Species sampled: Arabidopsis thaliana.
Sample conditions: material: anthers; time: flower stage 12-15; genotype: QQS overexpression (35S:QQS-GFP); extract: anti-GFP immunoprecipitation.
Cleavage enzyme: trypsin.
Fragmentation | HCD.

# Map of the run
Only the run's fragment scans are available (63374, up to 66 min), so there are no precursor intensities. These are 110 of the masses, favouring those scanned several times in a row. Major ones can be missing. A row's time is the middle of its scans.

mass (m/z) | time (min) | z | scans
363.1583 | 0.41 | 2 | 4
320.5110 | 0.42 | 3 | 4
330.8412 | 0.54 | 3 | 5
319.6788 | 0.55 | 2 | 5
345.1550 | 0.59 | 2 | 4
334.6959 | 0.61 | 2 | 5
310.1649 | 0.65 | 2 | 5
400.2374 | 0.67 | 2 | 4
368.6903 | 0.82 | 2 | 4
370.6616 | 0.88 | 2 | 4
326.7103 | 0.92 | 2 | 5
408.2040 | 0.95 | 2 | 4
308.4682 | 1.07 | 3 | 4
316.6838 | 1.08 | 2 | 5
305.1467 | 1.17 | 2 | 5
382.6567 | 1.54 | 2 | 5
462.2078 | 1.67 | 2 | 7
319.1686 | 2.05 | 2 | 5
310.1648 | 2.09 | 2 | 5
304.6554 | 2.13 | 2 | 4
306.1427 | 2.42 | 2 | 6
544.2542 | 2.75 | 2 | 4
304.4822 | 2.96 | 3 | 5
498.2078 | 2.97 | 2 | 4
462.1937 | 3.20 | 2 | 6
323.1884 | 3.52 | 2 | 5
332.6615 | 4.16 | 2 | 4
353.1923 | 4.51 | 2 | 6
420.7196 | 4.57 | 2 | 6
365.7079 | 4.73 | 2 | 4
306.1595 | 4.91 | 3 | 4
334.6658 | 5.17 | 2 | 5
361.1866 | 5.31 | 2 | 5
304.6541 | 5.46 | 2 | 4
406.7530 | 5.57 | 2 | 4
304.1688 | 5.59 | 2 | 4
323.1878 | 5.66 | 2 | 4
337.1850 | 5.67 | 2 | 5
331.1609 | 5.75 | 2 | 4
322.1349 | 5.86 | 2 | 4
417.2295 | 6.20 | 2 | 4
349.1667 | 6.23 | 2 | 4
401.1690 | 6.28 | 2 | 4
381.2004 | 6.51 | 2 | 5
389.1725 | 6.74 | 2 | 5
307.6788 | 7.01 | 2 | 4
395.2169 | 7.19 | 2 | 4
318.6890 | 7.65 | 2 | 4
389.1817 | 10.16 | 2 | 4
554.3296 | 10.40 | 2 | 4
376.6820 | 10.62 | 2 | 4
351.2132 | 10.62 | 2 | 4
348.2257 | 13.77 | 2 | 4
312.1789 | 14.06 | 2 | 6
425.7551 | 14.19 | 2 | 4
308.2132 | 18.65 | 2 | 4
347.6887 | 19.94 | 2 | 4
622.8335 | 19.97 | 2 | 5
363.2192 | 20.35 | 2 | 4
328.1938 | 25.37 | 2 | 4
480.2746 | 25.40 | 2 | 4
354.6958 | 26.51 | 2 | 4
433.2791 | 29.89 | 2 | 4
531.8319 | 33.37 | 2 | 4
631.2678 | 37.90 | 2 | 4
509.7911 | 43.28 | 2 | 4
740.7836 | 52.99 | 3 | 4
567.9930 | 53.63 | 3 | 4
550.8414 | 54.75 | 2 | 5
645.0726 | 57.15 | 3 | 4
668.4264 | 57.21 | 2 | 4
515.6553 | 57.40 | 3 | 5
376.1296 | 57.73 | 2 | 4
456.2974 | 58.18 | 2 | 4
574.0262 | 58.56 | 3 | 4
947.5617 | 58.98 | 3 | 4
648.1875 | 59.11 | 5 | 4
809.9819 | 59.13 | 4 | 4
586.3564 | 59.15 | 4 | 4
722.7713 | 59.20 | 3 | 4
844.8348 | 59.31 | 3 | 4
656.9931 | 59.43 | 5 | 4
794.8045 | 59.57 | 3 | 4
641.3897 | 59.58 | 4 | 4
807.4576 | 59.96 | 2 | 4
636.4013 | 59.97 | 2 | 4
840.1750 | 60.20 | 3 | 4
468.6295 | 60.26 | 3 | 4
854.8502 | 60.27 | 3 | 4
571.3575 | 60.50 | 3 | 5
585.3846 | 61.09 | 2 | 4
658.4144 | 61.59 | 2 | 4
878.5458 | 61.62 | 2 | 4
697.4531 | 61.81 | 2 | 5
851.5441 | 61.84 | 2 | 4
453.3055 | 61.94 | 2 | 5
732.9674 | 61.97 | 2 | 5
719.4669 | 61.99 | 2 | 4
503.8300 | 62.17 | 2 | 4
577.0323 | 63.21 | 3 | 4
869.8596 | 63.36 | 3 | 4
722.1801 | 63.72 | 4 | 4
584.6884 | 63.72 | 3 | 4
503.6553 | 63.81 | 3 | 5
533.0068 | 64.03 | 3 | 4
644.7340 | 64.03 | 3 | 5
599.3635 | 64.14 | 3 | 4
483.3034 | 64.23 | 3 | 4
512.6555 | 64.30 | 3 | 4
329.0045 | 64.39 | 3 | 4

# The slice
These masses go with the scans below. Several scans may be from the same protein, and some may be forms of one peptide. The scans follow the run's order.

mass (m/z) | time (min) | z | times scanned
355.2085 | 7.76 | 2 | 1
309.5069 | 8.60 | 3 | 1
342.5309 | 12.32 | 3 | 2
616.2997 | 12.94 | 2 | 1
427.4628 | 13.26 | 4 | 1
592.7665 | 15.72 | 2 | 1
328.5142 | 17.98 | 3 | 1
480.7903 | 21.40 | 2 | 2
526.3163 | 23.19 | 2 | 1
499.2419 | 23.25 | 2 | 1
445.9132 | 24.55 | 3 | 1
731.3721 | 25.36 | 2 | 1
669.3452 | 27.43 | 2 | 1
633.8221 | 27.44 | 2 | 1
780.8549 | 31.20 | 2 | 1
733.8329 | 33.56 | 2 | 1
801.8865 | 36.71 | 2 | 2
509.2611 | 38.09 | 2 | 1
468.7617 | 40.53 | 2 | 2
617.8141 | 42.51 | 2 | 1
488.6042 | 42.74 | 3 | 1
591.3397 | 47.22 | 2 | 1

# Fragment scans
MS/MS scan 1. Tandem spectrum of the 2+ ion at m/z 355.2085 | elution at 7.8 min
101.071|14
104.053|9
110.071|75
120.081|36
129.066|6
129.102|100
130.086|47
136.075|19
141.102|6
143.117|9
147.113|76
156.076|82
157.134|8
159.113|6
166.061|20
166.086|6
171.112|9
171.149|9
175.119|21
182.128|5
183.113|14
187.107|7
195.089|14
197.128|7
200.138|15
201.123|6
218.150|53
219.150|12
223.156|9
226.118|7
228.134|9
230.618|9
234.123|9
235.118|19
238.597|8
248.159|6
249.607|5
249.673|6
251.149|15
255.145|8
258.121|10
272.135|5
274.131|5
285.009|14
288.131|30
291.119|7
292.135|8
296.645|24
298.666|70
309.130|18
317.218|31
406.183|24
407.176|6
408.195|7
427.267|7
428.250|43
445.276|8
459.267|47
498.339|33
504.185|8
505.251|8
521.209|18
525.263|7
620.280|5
Matches:
  LHIGGGR (80%)
Protein: hypothetical protein (AT9943_LOCUS16057, A0A7G2F0S1), if the peptide is right
Marked peaks: Imm-H (110.071), y6^2 (298.666), y5 (459.267), y1 (175.119), b2 (251.149), a2 (223.156), y3-17 (272.135)

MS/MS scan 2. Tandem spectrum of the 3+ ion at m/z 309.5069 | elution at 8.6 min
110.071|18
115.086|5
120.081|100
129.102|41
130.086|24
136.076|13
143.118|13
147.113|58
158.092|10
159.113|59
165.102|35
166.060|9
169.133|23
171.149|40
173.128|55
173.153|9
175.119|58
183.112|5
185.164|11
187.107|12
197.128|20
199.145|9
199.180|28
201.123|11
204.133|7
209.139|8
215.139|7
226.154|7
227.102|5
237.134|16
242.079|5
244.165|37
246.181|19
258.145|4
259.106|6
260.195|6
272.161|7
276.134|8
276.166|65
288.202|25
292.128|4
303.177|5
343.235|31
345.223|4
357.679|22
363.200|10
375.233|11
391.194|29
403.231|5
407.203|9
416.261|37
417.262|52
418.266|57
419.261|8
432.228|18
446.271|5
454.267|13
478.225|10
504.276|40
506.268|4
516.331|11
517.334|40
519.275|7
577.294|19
Matches:
  LVHVDTSR (85%)
Protein: C-terminal binding protein AN (AN, O23702)
Marked peaks: y1 (175.119), y6^2 (357.679), y5 (577.294), Imm-H (110.071), a2 (185.164), y4 (478.225), y1-17 (158.092), y3 (363.200)

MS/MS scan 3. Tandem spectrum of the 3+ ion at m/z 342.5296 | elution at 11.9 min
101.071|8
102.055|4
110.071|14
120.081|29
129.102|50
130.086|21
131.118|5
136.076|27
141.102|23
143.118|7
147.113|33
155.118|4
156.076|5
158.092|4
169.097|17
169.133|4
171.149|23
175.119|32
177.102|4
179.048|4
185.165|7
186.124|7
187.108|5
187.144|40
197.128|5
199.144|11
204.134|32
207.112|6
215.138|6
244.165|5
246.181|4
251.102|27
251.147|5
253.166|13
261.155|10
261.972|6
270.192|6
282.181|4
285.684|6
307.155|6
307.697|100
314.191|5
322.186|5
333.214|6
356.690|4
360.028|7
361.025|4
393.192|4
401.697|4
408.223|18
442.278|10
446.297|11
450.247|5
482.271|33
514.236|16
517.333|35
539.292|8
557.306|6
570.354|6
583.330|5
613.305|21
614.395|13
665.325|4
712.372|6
Matches:
  TLVVVSHDR (99%)
Protein: ABC transporter F family member 4 (ABCF4, Q9M1H3)
Marked peaks: a2 (187.144), y1 (175.119), y5 (613.305), y4 (514.236), Imm-H (110.071), b2 (215.138), y6 (712.372), y5^2 (307.155), b2-18 (197.128), y1-17 (158.092), y6^2 (356.690)

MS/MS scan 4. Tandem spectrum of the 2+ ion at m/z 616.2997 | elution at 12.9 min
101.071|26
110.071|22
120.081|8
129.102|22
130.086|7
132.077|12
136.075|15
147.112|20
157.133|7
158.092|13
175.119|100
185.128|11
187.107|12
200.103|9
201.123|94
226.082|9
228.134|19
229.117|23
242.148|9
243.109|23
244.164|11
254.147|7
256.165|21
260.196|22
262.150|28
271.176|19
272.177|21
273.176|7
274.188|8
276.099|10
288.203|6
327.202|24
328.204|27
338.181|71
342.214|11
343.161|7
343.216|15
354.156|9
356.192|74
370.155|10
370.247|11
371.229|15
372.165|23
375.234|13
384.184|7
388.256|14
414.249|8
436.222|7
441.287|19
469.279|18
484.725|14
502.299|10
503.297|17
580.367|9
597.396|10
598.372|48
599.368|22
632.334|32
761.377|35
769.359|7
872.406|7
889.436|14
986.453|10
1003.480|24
Matches:
  DINQEEQISR (99%)
Protein: CHD3-type chromatin-remodeling factor PICKLE (PKL, Q9S775)
Marked peaks: y1 (175.119), a2 (201.123), int. INQ (356.192), y6 (761.377), y5 (632.334), y2 (262.150), Imm-Q (101.071), y8 (1003.480), b2 (229.117), y4 (503.297), y7 (889.436), y1-17 (158.092), y3 (375.234), y8-17 (986.453), b3 (343.161), y7-17 (872.406)

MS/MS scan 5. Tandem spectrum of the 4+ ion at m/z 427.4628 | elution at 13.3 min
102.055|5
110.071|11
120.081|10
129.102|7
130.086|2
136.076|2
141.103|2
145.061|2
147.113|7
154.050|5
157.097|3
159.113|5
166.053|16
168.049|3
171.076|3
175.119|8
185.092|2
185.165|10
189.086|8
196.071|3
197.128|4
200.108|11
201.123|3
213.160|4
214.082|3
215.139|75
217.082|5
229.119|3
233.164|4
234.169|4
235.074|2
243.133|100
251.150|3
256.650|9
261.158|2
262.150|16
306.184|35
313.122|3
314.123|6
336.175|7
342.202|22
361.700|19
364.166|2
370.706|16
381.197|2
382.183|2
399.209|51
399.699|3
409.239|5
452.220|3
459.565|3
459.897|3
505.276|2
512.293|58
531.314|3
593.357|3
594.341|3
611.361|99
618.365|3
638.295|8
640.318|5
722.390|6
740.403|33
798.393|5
Matches:
  GSSVPSVSAHPSHIGC(+57.02)K (90%)
Protein: Endoglucanase 8 (CEL1, Q9CAC1)
Marked peaks: Imm-H (110.071), y1 (147.113), y1-18 (129.102), y7 (798.393), y12^2 (640.318), y7^2 (399.699), y13^3+i (459.897), b3-18 (214.082), y13^3 (459.565), y1-17 (130.086), b2 (145.061), y3 (364.166)

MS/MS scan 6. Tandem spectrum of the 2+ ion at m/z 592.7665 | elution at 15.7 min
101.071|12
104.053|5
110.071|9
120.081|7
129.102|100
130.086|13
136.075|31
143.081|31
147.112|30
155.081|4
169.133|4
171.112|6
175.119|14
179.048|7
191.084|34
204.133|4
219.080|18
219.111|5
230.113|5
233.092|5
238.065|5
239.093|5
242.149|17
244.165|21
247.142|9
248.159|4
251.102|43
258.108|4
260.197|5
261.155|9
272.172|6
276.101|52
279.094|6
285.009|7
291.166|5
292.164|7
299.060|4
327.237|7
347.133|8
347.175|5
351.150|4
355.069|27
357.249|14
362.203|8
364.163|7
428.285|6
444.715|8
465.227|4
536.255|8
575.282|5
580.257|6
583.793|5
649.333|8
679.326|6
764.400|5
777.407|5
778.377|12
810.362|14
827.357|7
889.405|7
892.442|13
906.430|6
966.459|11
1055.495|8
Matches:
  SMGVMVDSSSGK (99%)
Protein: Calcium-transporting ATPase 4, endoplasmic reticulum-type (ECA4, Q9XES1)
Marked peaks: y1-18 (129.102), b3 (276.101), a2 (191.084), y1 (147.112), b2 (219.080), y8 (810.362), y1-17 (130.086), y10 (966.459), y6 (580.257), y7 (679.326), y3 (291.166), Imm-M (104.053), y5 (465.227), y2 (204.133)

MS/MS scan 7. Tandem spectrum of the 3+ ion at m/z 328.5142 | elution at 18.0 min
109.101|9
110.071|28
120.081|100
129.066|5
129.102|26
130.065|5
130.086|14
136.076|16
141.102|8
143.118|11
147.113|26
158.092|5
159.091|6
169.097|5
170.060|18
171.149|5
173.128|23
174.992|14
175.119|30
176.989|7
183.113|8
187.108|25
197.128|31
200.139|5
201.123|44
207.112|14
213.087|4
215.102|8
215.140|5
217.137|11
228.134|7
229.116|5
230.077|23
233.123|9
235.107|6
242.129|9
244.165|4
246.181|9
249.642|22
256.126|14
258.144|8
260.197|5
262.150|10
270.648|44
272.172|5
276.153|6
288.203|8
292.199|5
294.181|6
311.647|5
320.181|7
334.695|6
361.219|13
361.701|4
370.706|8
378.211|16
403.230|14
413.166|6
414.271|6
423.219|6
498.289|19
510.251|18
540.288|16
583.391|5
Matches:
  DLSGLHVSR (99%)
Protein: C-terminal binding protein AN (AN, O23702)
Marked peaks: a2 (201.123), y1 (175.119), Imm-H (110.071), y4^2 (249.642), y7^2 (378.211), y3 (361.219), y2 (262.150), int. LSG (258.144), y6^2 (334.695), b2 (229.116), y1-17 (158.092)

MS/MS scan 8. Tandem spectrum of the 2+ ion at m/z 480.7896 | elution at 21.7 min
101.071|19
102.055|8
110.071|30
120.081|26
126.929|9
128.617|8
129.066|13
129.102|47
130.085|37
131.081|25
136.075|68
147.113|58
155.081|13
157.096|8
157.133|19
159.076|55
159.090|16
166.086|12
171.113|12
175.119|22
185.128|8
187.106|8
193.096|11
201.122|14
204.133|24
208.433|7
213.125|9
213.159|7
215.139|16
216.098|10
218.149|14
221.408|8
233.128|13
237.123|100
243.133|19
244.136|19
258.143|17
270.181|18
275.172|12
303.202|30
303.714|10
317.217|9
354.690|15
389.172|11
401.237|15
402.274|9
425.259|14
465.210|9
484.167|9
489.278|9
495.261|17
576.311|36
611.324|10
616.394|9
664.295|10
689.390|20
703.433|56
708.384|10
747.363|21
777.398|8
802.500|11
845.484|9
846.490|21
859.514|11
Matches:
  TGVSTLVVGK (99%)
Protein: Protein EXORDIUM-like 4 (EXL4, Q9FY71)
Marked peaks: y1 (147.113), y7 (703.433), b2 (159.076), y1-18 (129.102), y1-17 (130.085), y3 (303.202), a2 (131.081), y2 (204.133), b3 (258.143), int. VSTL (401.237), y8 (802.500), y9 (859.514), y6 (616.394), y4 (402.274), y2-17 (187.106)
Probable second peptide in the scan: IGVISGVGTR, charge 2, m/z 479.79; its peaks: b2 (171.113), y1 (175.119), b3 (270.181), y5 (489.278), y6 (576.311), y7 (689.390), y9 (845.484)

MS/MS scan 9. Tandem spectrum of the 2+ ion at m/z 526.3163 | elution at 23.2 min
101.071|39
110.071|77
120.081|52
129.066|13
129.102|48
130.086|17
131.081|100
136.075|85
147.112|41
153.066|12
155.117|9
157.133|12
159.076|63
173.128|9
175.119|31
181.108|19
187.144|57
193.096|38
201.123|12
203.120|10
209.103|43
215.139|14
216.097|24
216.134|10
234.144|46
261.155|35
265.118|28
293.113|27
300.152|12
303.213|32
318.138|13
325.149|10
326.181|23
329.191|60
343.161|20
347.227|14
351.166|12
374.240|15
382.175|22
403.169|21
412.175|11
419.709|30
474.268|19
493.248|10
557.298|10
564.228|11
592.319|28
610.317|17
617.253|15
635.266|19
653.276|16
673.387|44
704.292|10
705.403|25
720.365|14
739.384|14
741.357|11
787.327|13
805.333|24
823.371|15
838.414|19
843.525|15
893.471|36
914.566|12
Matches:
  HAGINVLISK (99%)
Protein: Endoglucanase 8 (CEL1, Q9CAC1)
Marked peaks: Imm-H (110.071), y1-18 (129.102), y2 (234.144), b2 (209.103), y1 (147.112), b6 (592.319), b7 (705.403), a2 (181.108), y1-17 (130.086), y8 (843.525), y3 (347.227), y9 (914.566), y2-18 (216.134), b5 (493.248)
Probable second peptide in the scan: SAGYGELLNK, charge 2, m/z 526.28; its peaks: b2 (159.076), b3 (216.097), y2 (261.155), y3 (374.240), y6 (673.387), y8 (893.471)

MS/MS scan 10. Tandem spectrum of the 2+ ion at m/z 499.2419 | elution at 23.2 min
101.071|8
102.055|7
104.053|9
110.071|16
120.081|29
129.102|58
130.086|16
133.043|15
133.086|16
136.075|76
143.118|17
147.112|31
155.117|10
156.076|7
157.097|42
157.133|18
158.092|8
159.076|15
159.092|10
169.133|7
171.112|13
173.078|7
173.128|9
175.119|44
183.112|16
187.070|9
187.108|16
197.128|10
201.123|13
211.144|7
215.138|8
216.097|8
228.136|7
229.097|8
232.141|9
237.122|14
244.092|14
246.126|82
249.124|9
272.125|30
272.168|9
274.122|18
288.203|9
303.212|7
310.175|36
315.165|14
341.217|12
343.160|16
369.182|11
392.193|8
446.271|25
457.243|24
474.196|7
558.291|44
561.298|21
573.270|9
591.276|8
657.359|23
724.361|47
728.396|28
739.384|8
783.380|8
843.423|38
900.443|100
Matches:
  C(+57.02)LYDAISR (98%)
Protein: CBS domain-containing protein CBSCBSPB3 (CBSCBSPB3, Q9LF97) (or a close relative)
Marked peaks: a2 (246.126), Imm-Y (136.075), y6 (724.361), y1 (175.119), y4 (446.271), y5 (561.298), b2 (274.122), a1 (133.043), y1-17 (158.092)

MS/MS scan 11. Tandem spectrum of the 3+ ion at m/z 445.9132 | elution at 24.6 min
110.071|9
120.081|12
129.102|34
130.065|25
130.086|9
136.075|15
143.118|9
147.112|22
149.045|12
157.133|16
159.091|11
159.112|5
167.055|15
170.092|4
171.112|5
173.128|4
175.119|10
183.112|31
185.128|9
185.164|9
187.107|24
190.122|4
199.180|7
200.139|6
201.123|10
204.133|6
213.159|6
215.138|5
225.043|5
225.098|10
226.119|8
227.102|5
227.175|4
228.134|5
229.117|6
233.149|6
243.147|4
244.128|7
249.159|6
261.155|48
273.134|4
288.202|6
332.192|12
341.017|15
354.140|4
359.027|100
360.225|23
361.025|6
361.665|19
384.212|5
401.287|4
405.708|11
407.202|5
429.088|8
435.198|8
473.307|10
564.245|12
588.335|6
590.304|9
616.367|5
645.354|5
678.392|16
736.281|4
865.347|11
Matches:
  ALLLDPHNESVK (75%)
  RLWQAYVSANK (5%)
Protein: Tetratricopeptide repeat (TPR)-like superfamily protein (TPR8, F4JG03), if the peptide is right
Marked peaks (first sequence): y1-18 (129.102), y1 (147.112), a2 (157.133), y7^2 (405.708), y1-17 (130.086), b2 (185.128), Imm-H (110.071)

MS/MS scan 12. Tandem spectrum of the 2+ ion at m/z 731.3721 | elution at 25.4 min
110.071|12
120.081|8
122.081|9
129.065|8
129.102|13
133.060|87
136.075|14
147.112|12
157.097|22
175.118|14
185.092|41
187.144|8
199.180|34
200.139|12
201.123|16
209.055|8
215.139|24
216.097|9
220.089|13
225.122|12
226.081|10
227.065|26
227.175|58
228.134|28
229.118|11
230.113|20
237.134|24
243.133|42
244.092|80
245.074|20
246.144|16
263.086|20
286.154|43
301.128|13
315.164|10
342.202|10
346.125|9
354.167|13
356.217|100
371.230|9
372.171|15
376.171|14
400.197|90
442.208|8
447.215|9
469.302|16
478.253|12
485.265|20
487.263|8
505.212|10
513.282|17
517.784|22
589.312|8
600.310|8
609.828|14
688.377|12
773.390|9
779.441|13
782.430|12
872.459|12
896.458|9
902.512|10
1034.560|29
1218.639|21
Matches:
  DQPSPASPHVVTLN (75%)
Protein: C-terminal binding protein AN (AN, O23702), if the peptide is right
Marked peaks: y1 (133.060), b2 (244.092), y10 (1034.560), y2-18 (228.134), b2-17 (227.065), y10^2 (517.784), y12 (1218.639), y2 (246.144), y12^2 (609.828), y7 (779.441), Imm-H (110.071), y2-17 (229.118), b2-18 (226.081), a2 (216.097), int. PASPHV (589.312)

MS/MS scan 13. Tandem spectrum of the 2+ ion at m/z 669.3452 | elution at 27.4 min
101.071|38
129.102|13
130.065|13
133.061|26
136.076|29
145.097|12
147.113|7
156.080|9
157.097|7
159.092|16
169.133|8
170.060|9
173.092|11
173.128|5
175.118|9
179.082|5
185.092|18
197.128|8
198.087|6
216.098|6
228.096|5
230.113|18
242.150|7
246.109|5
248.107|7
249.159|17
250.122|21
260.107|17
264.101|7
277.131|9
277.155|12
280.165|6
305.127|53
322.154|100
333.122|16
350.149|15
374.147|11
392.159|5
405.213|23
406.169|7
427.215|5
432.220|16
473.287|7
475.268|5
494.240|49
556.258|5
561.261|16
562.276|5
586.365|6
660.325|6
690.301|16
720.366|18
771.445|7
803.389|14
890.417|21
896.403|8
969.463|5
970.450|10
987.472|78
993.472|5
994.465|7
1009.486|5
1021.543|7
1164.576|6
Matches:
  TSGASYNALGLAGR (90%)
Protein: Protein EXORDIUM-like 4 (EXL4, Q9FY71)
Marked peaks: Imm-Y (136.076), y1 (175.118), y10 (1021.543), y5 (473.287), y8 (771.445), y6 (586.365), b3 (246.109), b3-18 (228.096)

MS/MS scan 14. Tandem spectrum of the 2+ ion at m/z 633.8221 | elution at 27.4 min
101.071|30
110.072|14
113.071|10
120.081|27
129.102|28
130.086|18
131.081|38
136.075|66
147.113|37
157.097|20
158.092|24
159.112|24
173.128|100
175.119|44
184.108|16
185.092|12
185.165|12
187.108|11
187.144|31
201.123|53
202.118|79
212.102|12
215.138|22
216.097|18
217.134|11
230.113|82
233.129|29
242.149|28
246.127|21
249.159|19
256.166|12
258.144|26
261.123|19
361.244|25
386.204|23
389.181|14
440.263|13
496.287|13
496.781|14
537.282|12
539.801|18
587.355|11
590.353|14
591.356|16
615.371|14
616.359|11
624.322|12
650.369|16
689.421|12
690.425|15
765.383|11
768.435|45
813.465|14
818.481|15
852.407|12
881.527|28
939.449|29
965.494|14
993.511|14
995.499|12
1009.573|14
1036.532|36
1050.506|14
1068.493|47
Matches: none found

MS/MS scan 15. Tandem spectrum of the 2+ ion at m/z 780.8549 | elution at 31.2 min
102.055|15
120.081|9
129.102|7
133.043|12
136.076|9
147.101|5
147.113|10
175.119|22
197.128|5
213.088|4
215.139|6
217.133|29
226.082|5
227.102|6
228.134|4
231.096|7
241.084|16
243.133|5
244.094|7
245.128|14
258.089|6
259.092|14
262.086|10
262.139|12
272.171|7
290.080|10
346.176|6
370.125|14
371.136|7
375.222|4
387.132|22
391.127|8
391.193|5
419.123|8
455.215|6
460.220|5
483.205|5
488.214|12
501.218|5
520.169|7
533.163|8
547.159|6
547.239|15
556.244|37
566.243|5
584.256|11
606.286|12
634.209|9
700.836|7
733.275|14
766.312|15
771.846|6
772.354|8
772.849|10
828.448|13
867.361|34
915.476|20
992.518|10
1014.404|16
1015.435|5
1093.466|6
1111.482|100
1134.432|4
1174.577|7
Matches:
  C(+57.02)PEC(+57.02)VSPLNEIDK (99%)
Protein: CHD3-type chromatin-remodeling factor PICKLE (PKL, Q9S775)
Marked peaks: b3 (387.132), y8 (915.476), Imm-E (102.055), y7 (828.448), y2 (262.139), a1 (133.043), precursor-18^2+2i (772.849), y1 (147.113), precursor-18^2+i (772.354), y1-18 (129.102), y12^2 (700.836), y10 (1174.577), precursor-18^2 (771.846), b2 (258.089), b4 (547.159), y3 (375.222)

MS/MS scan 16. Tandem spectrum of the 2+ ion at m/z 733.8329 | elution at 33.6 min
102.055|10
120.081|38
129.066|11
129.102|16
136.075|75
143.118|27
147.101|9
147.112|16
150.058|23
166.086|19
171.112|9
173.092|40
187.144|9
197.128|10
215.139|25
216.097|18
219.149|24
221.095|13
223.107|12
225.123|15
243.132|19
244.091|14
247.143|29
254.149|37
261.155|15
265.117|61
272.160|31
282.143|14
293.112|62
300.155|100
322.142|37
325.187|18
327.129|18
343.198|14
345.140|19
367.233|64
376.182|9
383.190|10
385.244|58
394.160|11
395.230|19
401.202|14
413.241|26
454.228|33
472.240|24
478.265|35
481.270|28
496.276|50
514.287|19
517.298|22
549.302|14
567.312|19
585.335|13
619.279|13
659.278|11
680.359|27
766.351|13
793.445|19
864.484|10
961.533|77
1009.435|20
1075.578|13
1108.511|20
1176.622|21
Matches:
  AGDTINEFGWDNK (90%)
Protein: Endoglucanase 8 (CEL1, Q9CAC1)
Marked peaks: Imm-F (120.081), y8 (1009.435), b4 (345.140), a3 (216.097), b4-18 (327.129), y1-18 (129.102), y1 (147.112), y2 (261.155), b3 (244.091), y6 (766.351), y5 (619.279), b2 (129.066), Imm-E (102.055), y3 (376.182)

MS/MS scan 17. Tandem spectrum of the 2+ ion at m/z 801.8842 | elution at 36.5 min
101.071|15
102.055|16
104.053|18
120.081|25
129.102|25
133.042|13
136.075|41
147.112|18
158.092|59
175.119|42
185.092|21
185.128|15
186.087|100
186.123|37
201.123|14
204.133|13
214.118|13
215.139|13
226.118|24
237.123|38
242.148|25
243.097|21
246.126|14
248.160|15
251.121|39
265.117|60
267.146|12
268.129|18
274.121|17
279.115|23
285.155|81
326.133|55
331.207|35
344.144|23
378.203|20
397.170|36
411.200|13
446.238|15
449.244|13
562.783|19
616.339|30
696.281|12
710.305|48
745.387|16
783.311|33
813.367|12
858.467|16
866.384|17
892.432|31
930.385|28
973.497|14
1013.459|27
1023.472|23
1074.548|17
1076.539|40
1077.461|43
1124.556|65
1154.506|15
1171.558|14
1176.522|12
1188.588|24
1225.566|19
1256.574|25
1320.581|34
Matches:
  (+42.01)-AETANTDLEGIDGVR (99%)
Protein: Protein transport protein SEC23 E (SEC23E, Q9LUG1)
Marked peaks: y1-17 (158.092), b3-18 (326.133), y1 (175.119), b4-18 (397.170), y3 (331.207), y6 (616.339), y11 (1188.588), b3 (344.144), b2 (243.097), y10 (1074.548), y7 (745.387), Imm-E (102.055), y8 (858.467), y4 (446.238), y9 (973.497), y11-17 (1171.558)
Probable second peptide in the scan: NAVGSVFFSTM(+15.99)EDGK, charge 2, m/z 802.87; its peaks: y1 (147.112), b2 (186.087), y2 (204.133), b3 (285.155), y8 (930.385), y9 (1077.461), y10 (1176.522), y12 (1320.581)

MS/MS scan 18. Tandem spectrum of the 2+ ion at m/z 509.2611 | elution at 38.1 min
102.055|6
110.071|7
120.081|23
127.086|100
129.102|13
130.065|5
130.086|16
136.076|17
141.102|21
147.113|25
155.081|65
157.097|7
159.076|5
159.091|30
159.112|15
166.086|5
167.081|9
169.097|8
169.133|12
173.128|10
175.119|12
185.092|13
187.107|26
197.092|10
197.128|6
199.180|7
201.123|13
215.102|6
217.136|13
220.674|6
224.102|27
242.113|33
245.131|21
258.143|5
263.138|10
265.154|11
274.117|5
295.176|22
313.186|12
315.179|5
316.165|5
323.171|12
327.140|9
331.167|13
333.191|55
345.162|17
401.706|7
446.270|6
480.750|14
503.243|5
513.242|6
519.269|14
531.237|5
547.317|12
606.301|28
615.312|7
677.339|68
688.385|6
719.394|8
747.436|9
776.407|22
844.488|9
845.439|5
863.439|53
Matches:
  GPSVASWWK (99%)
Protein: Protein EXORDIUM-like 4 (EXL4, Q9FY71)
Marked peaks: a2 (127.086), y5 (677.339), b2 (155.081), y2 (333.191), y7 (863.439), b3 (242.113), Imm-W (159.091), y4 (606.301), b3-18 (224.102), int. SV (187.107), y1 (147.113), y6 (776.407), y1-17 (130.086), int. SV-28 (159.112), y8^2 (480.750), y3 (519.269), y1-18 (129.102), int. PS (185.092), b4-18 (323.171), int. PS-18 (167.081), int. SV-18 (169.097), int. PS-28 (157.097), y2-17 (316.165), int. ASWW (531.237), y2-18 (315.179), int. AS (159.076), int. SW (274.117), int. SVA (258.143)

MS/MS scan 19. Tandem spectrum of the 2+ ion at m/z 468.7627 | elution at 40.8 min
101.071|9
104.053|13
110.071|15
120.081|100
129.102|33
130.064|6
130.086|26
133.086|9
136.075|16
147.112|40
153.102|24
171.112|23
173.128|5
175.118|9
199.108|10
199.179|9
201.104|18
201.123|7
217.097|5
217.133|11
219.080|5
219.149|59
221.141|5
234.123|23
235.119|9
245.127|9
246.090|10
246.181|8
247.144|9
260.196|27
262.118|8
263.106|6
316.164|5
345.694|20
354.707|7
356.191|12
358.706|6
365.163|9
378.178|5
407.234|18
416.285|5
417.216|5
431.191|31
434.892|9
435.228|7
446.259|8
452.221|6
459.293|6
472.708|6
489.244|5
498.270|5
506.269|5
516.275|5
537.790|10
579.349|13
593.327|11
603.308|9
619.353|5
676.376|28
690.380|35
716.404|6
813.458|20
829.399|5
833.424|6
Matches:
  FVPFADLK (85%)
Protein: MATH domain-containing protein (AXX17_At3g30800, A0A178VE46)
Marked peaks: Imm-F (120.081), a2 (219.149), y1 (147.112), y6 (690.380), y1-18 (129.102), int. PFAD (431.191), y2 (260.196), y1-17 (130.086), y6^2 (345.694), y5 (593.327), b2 (247.144), y4 (446.259), int. PFA (316.164)

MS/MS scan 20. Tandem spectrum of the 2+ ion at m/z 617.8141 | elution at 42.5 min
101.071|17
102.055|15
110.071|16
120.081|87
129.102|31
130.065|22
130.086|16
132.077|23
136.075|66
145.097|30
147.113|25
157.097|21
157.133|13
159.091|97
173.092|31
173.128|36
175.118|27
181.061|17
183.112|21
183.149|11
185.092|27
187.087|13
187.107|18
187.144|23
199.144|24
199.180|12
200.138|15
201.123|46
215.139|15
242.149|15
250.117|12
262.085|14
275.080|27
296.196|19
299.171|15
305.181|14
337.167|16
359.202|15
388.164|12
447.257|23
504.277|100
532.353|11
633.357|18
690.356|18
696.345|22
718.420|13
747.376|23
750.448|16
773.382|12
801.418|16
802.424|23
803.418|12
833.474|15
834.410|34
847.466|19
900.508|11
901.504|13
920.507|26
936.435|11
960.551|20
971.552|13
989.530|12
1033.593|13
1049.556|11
Matches:
  NC(+57.02)LEVFLPSR (90%)
Protein: 1,4-alpha-glucan-branching enzyme 3, chloroplastic/amyloplastic (SBE3, D2WL32)
Marked peaks: Imm-F (120.081), b2 (275.080), y1 (175.118), y8 (960.551), y7 (847.466), y3 (359.202), Imm-E (102.055), y6 (718.420), b3 (388.164)

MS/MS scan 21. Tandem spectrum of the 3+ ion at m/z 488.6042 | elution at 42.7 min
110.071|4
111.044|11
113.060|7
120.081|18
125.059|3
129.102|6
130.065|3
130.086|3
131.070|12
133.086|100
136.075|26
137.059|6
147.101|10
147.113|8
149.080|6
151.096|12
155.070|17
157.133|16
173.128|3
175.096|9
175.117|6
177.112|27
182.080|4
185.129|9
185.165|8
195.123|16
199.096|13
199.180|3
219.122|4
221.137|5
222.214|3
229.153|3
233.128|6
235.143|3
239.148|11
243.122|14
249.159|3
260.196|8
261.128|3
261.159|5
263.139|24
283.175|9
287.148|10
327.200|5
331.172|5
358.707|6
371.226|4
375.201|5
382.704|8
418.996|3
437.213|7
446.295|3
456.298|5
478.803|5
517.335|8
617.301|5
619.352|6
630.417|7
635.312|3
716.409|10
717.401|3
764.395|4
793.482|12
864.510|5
Matches:
  HADIPTLPYAPLR (90%)
Protein: Protein transport protein SEC23 E (SEC23E, Q9LUG1)
Marked peaks: Imm-Y (136.075), y6 (716.409), b4 (437.213), y6^2 (358.707), y1 (175.117), y5 (619.352), y4 (456.298), b6-18 (617.301), Imm-H (110.071), b6 (635.312)

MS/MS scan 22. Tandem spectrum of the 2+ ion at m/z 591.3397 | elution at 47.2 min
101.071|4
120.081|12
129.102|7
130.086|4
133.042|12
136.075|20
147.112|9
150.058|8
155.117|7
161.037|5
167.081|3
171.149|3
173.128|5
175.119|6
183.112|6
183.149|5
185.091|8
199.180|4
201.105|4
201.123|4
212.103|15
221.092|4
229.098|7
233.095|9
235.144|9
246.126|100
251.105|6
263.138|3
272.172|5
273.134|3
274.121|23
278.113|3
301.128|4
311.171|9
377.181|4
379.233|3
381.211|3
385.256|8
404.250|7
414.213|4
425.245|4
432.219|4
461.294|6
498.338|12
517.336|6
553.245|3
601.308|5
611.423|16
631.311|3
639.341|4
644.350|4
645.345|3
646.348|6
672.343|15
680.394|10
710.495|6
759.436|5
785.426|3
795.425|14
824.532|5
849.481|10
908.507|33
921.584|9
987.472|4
Matches:
  EMPNVLILPR (99%)
Protein: C-terminal binding protein AN (AN, O23702)
Marked peaks: y5 (611.423), y4 (498.338), a2 (233.095), y8 (921.584), y3 (385.256), y8^2 (461.294), y1 (175.119), y6 (710.495), y2 (272.172), y7 (824.532), b5-18 (553.245)
Probable second peptide in the scan: C(+57.02)ILDYLGTVK, charge 2, m/z 591.31; its peaks: y1 (147.112), b2 (274.121), y4 (404.250), y5 (517.336), y6 (680.394), y7 (795.425), y8 (908.507)

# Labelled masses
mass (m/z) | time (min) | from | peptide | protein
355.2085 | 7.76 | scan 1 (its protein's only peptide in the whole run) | LHIGGGR (uncertain) | hypothetical protein (A0A7G2F0S1), if the peptide is right (rests on one peptide)
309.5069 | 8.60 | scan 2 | LVHVDTSR | AN
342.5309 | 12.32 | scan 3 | TLVVVSHDR | ABCF4
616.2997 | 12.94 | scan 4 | DINQEEQISR | PKL
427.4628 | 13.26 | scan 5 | GSSVPSVSAHPSHIGC(+57.02)K | CEL1
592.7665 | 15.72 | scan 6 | SMGVMVDSSSGK | ECA4
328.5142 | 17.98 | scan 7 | DLSGLHVSR | AN
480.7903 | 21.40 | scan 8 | TGVSTLVVGK | EXL4
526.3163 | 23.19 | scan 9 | HAGINVLISK | CEL1
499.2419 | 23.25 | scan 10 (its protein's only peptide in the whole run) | C(+57.02)LYDAISR | CBSCBSPB3 (or a close relative) (rests on one peptide)
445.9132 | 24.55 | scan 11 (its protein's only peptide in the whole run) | ALLLDPHNESVK (uncertain) | TPR8, if the peptide is right (rests on one peptide)
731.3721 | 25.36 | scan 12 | DQPSPASPHVVTLN (uncertain) | AN, if the peptide is right
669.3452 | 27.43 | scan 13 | TSGASYNALGLAGR | EXL4
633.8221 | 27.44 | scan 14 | unknown | -
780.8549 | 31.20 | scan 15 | C(+57.02)PEC(+57.02)VSPLNEIDK | PKL
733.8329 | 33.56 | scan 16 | AGDTINEFGWDNK | CEL1
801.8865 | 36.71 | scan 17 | (+42.01)-AETANTDLEGIDGVR | SEC23E
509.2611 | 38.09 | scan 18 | GPSVASWWK | EXL4
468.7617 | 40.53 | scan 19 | FVPFADLK | MATH domain-containing protein (A0A178VE46)
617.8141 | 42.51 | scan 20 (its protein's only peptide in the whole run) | NC(+57.02)LEVFLPSR | SBE3 (rests on one peptide)
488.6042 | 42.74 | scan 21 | HADIPTLPYAPLR | SEC23E
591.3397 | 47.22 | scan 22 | EMPNVLILPR | AN

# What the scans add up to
- Scans 2, 7 and 22: 3 peptides of C-terminal binding protein AN (AN, O23702). These scans cover residues 108-115, 298-307 and 519-527 of its 636 residues. Scan 12 may belong here too.
- Scans 4 and 15: 2 peptides of CHD3-type chromatin-remodeling factor PICKLE (PKL, Q9S775). These scans cover residues 90-102 and 485-494 of its 1384 residues.
- Scans 5, 9 and 16: 3 peptides of Endoglucanase 8 (CEL1, Q9CAC1). These scans cover residues 268-290 and 412-428 of its 492 residues.
- Scans 8, 13 and 18: 3 peptides of Protein EXORDIUM-like 4 (EXL4, Q9FY71). These scans cover residues 69-77, 84-93 and 246-259 of its 278 residues.
- Scans 17 and 21: 2 peptides of Protein transport protein SEC23 E (SEC23E, Q9LUG1). These scans cover residues 2-16 and 46-58 of its 765 residues.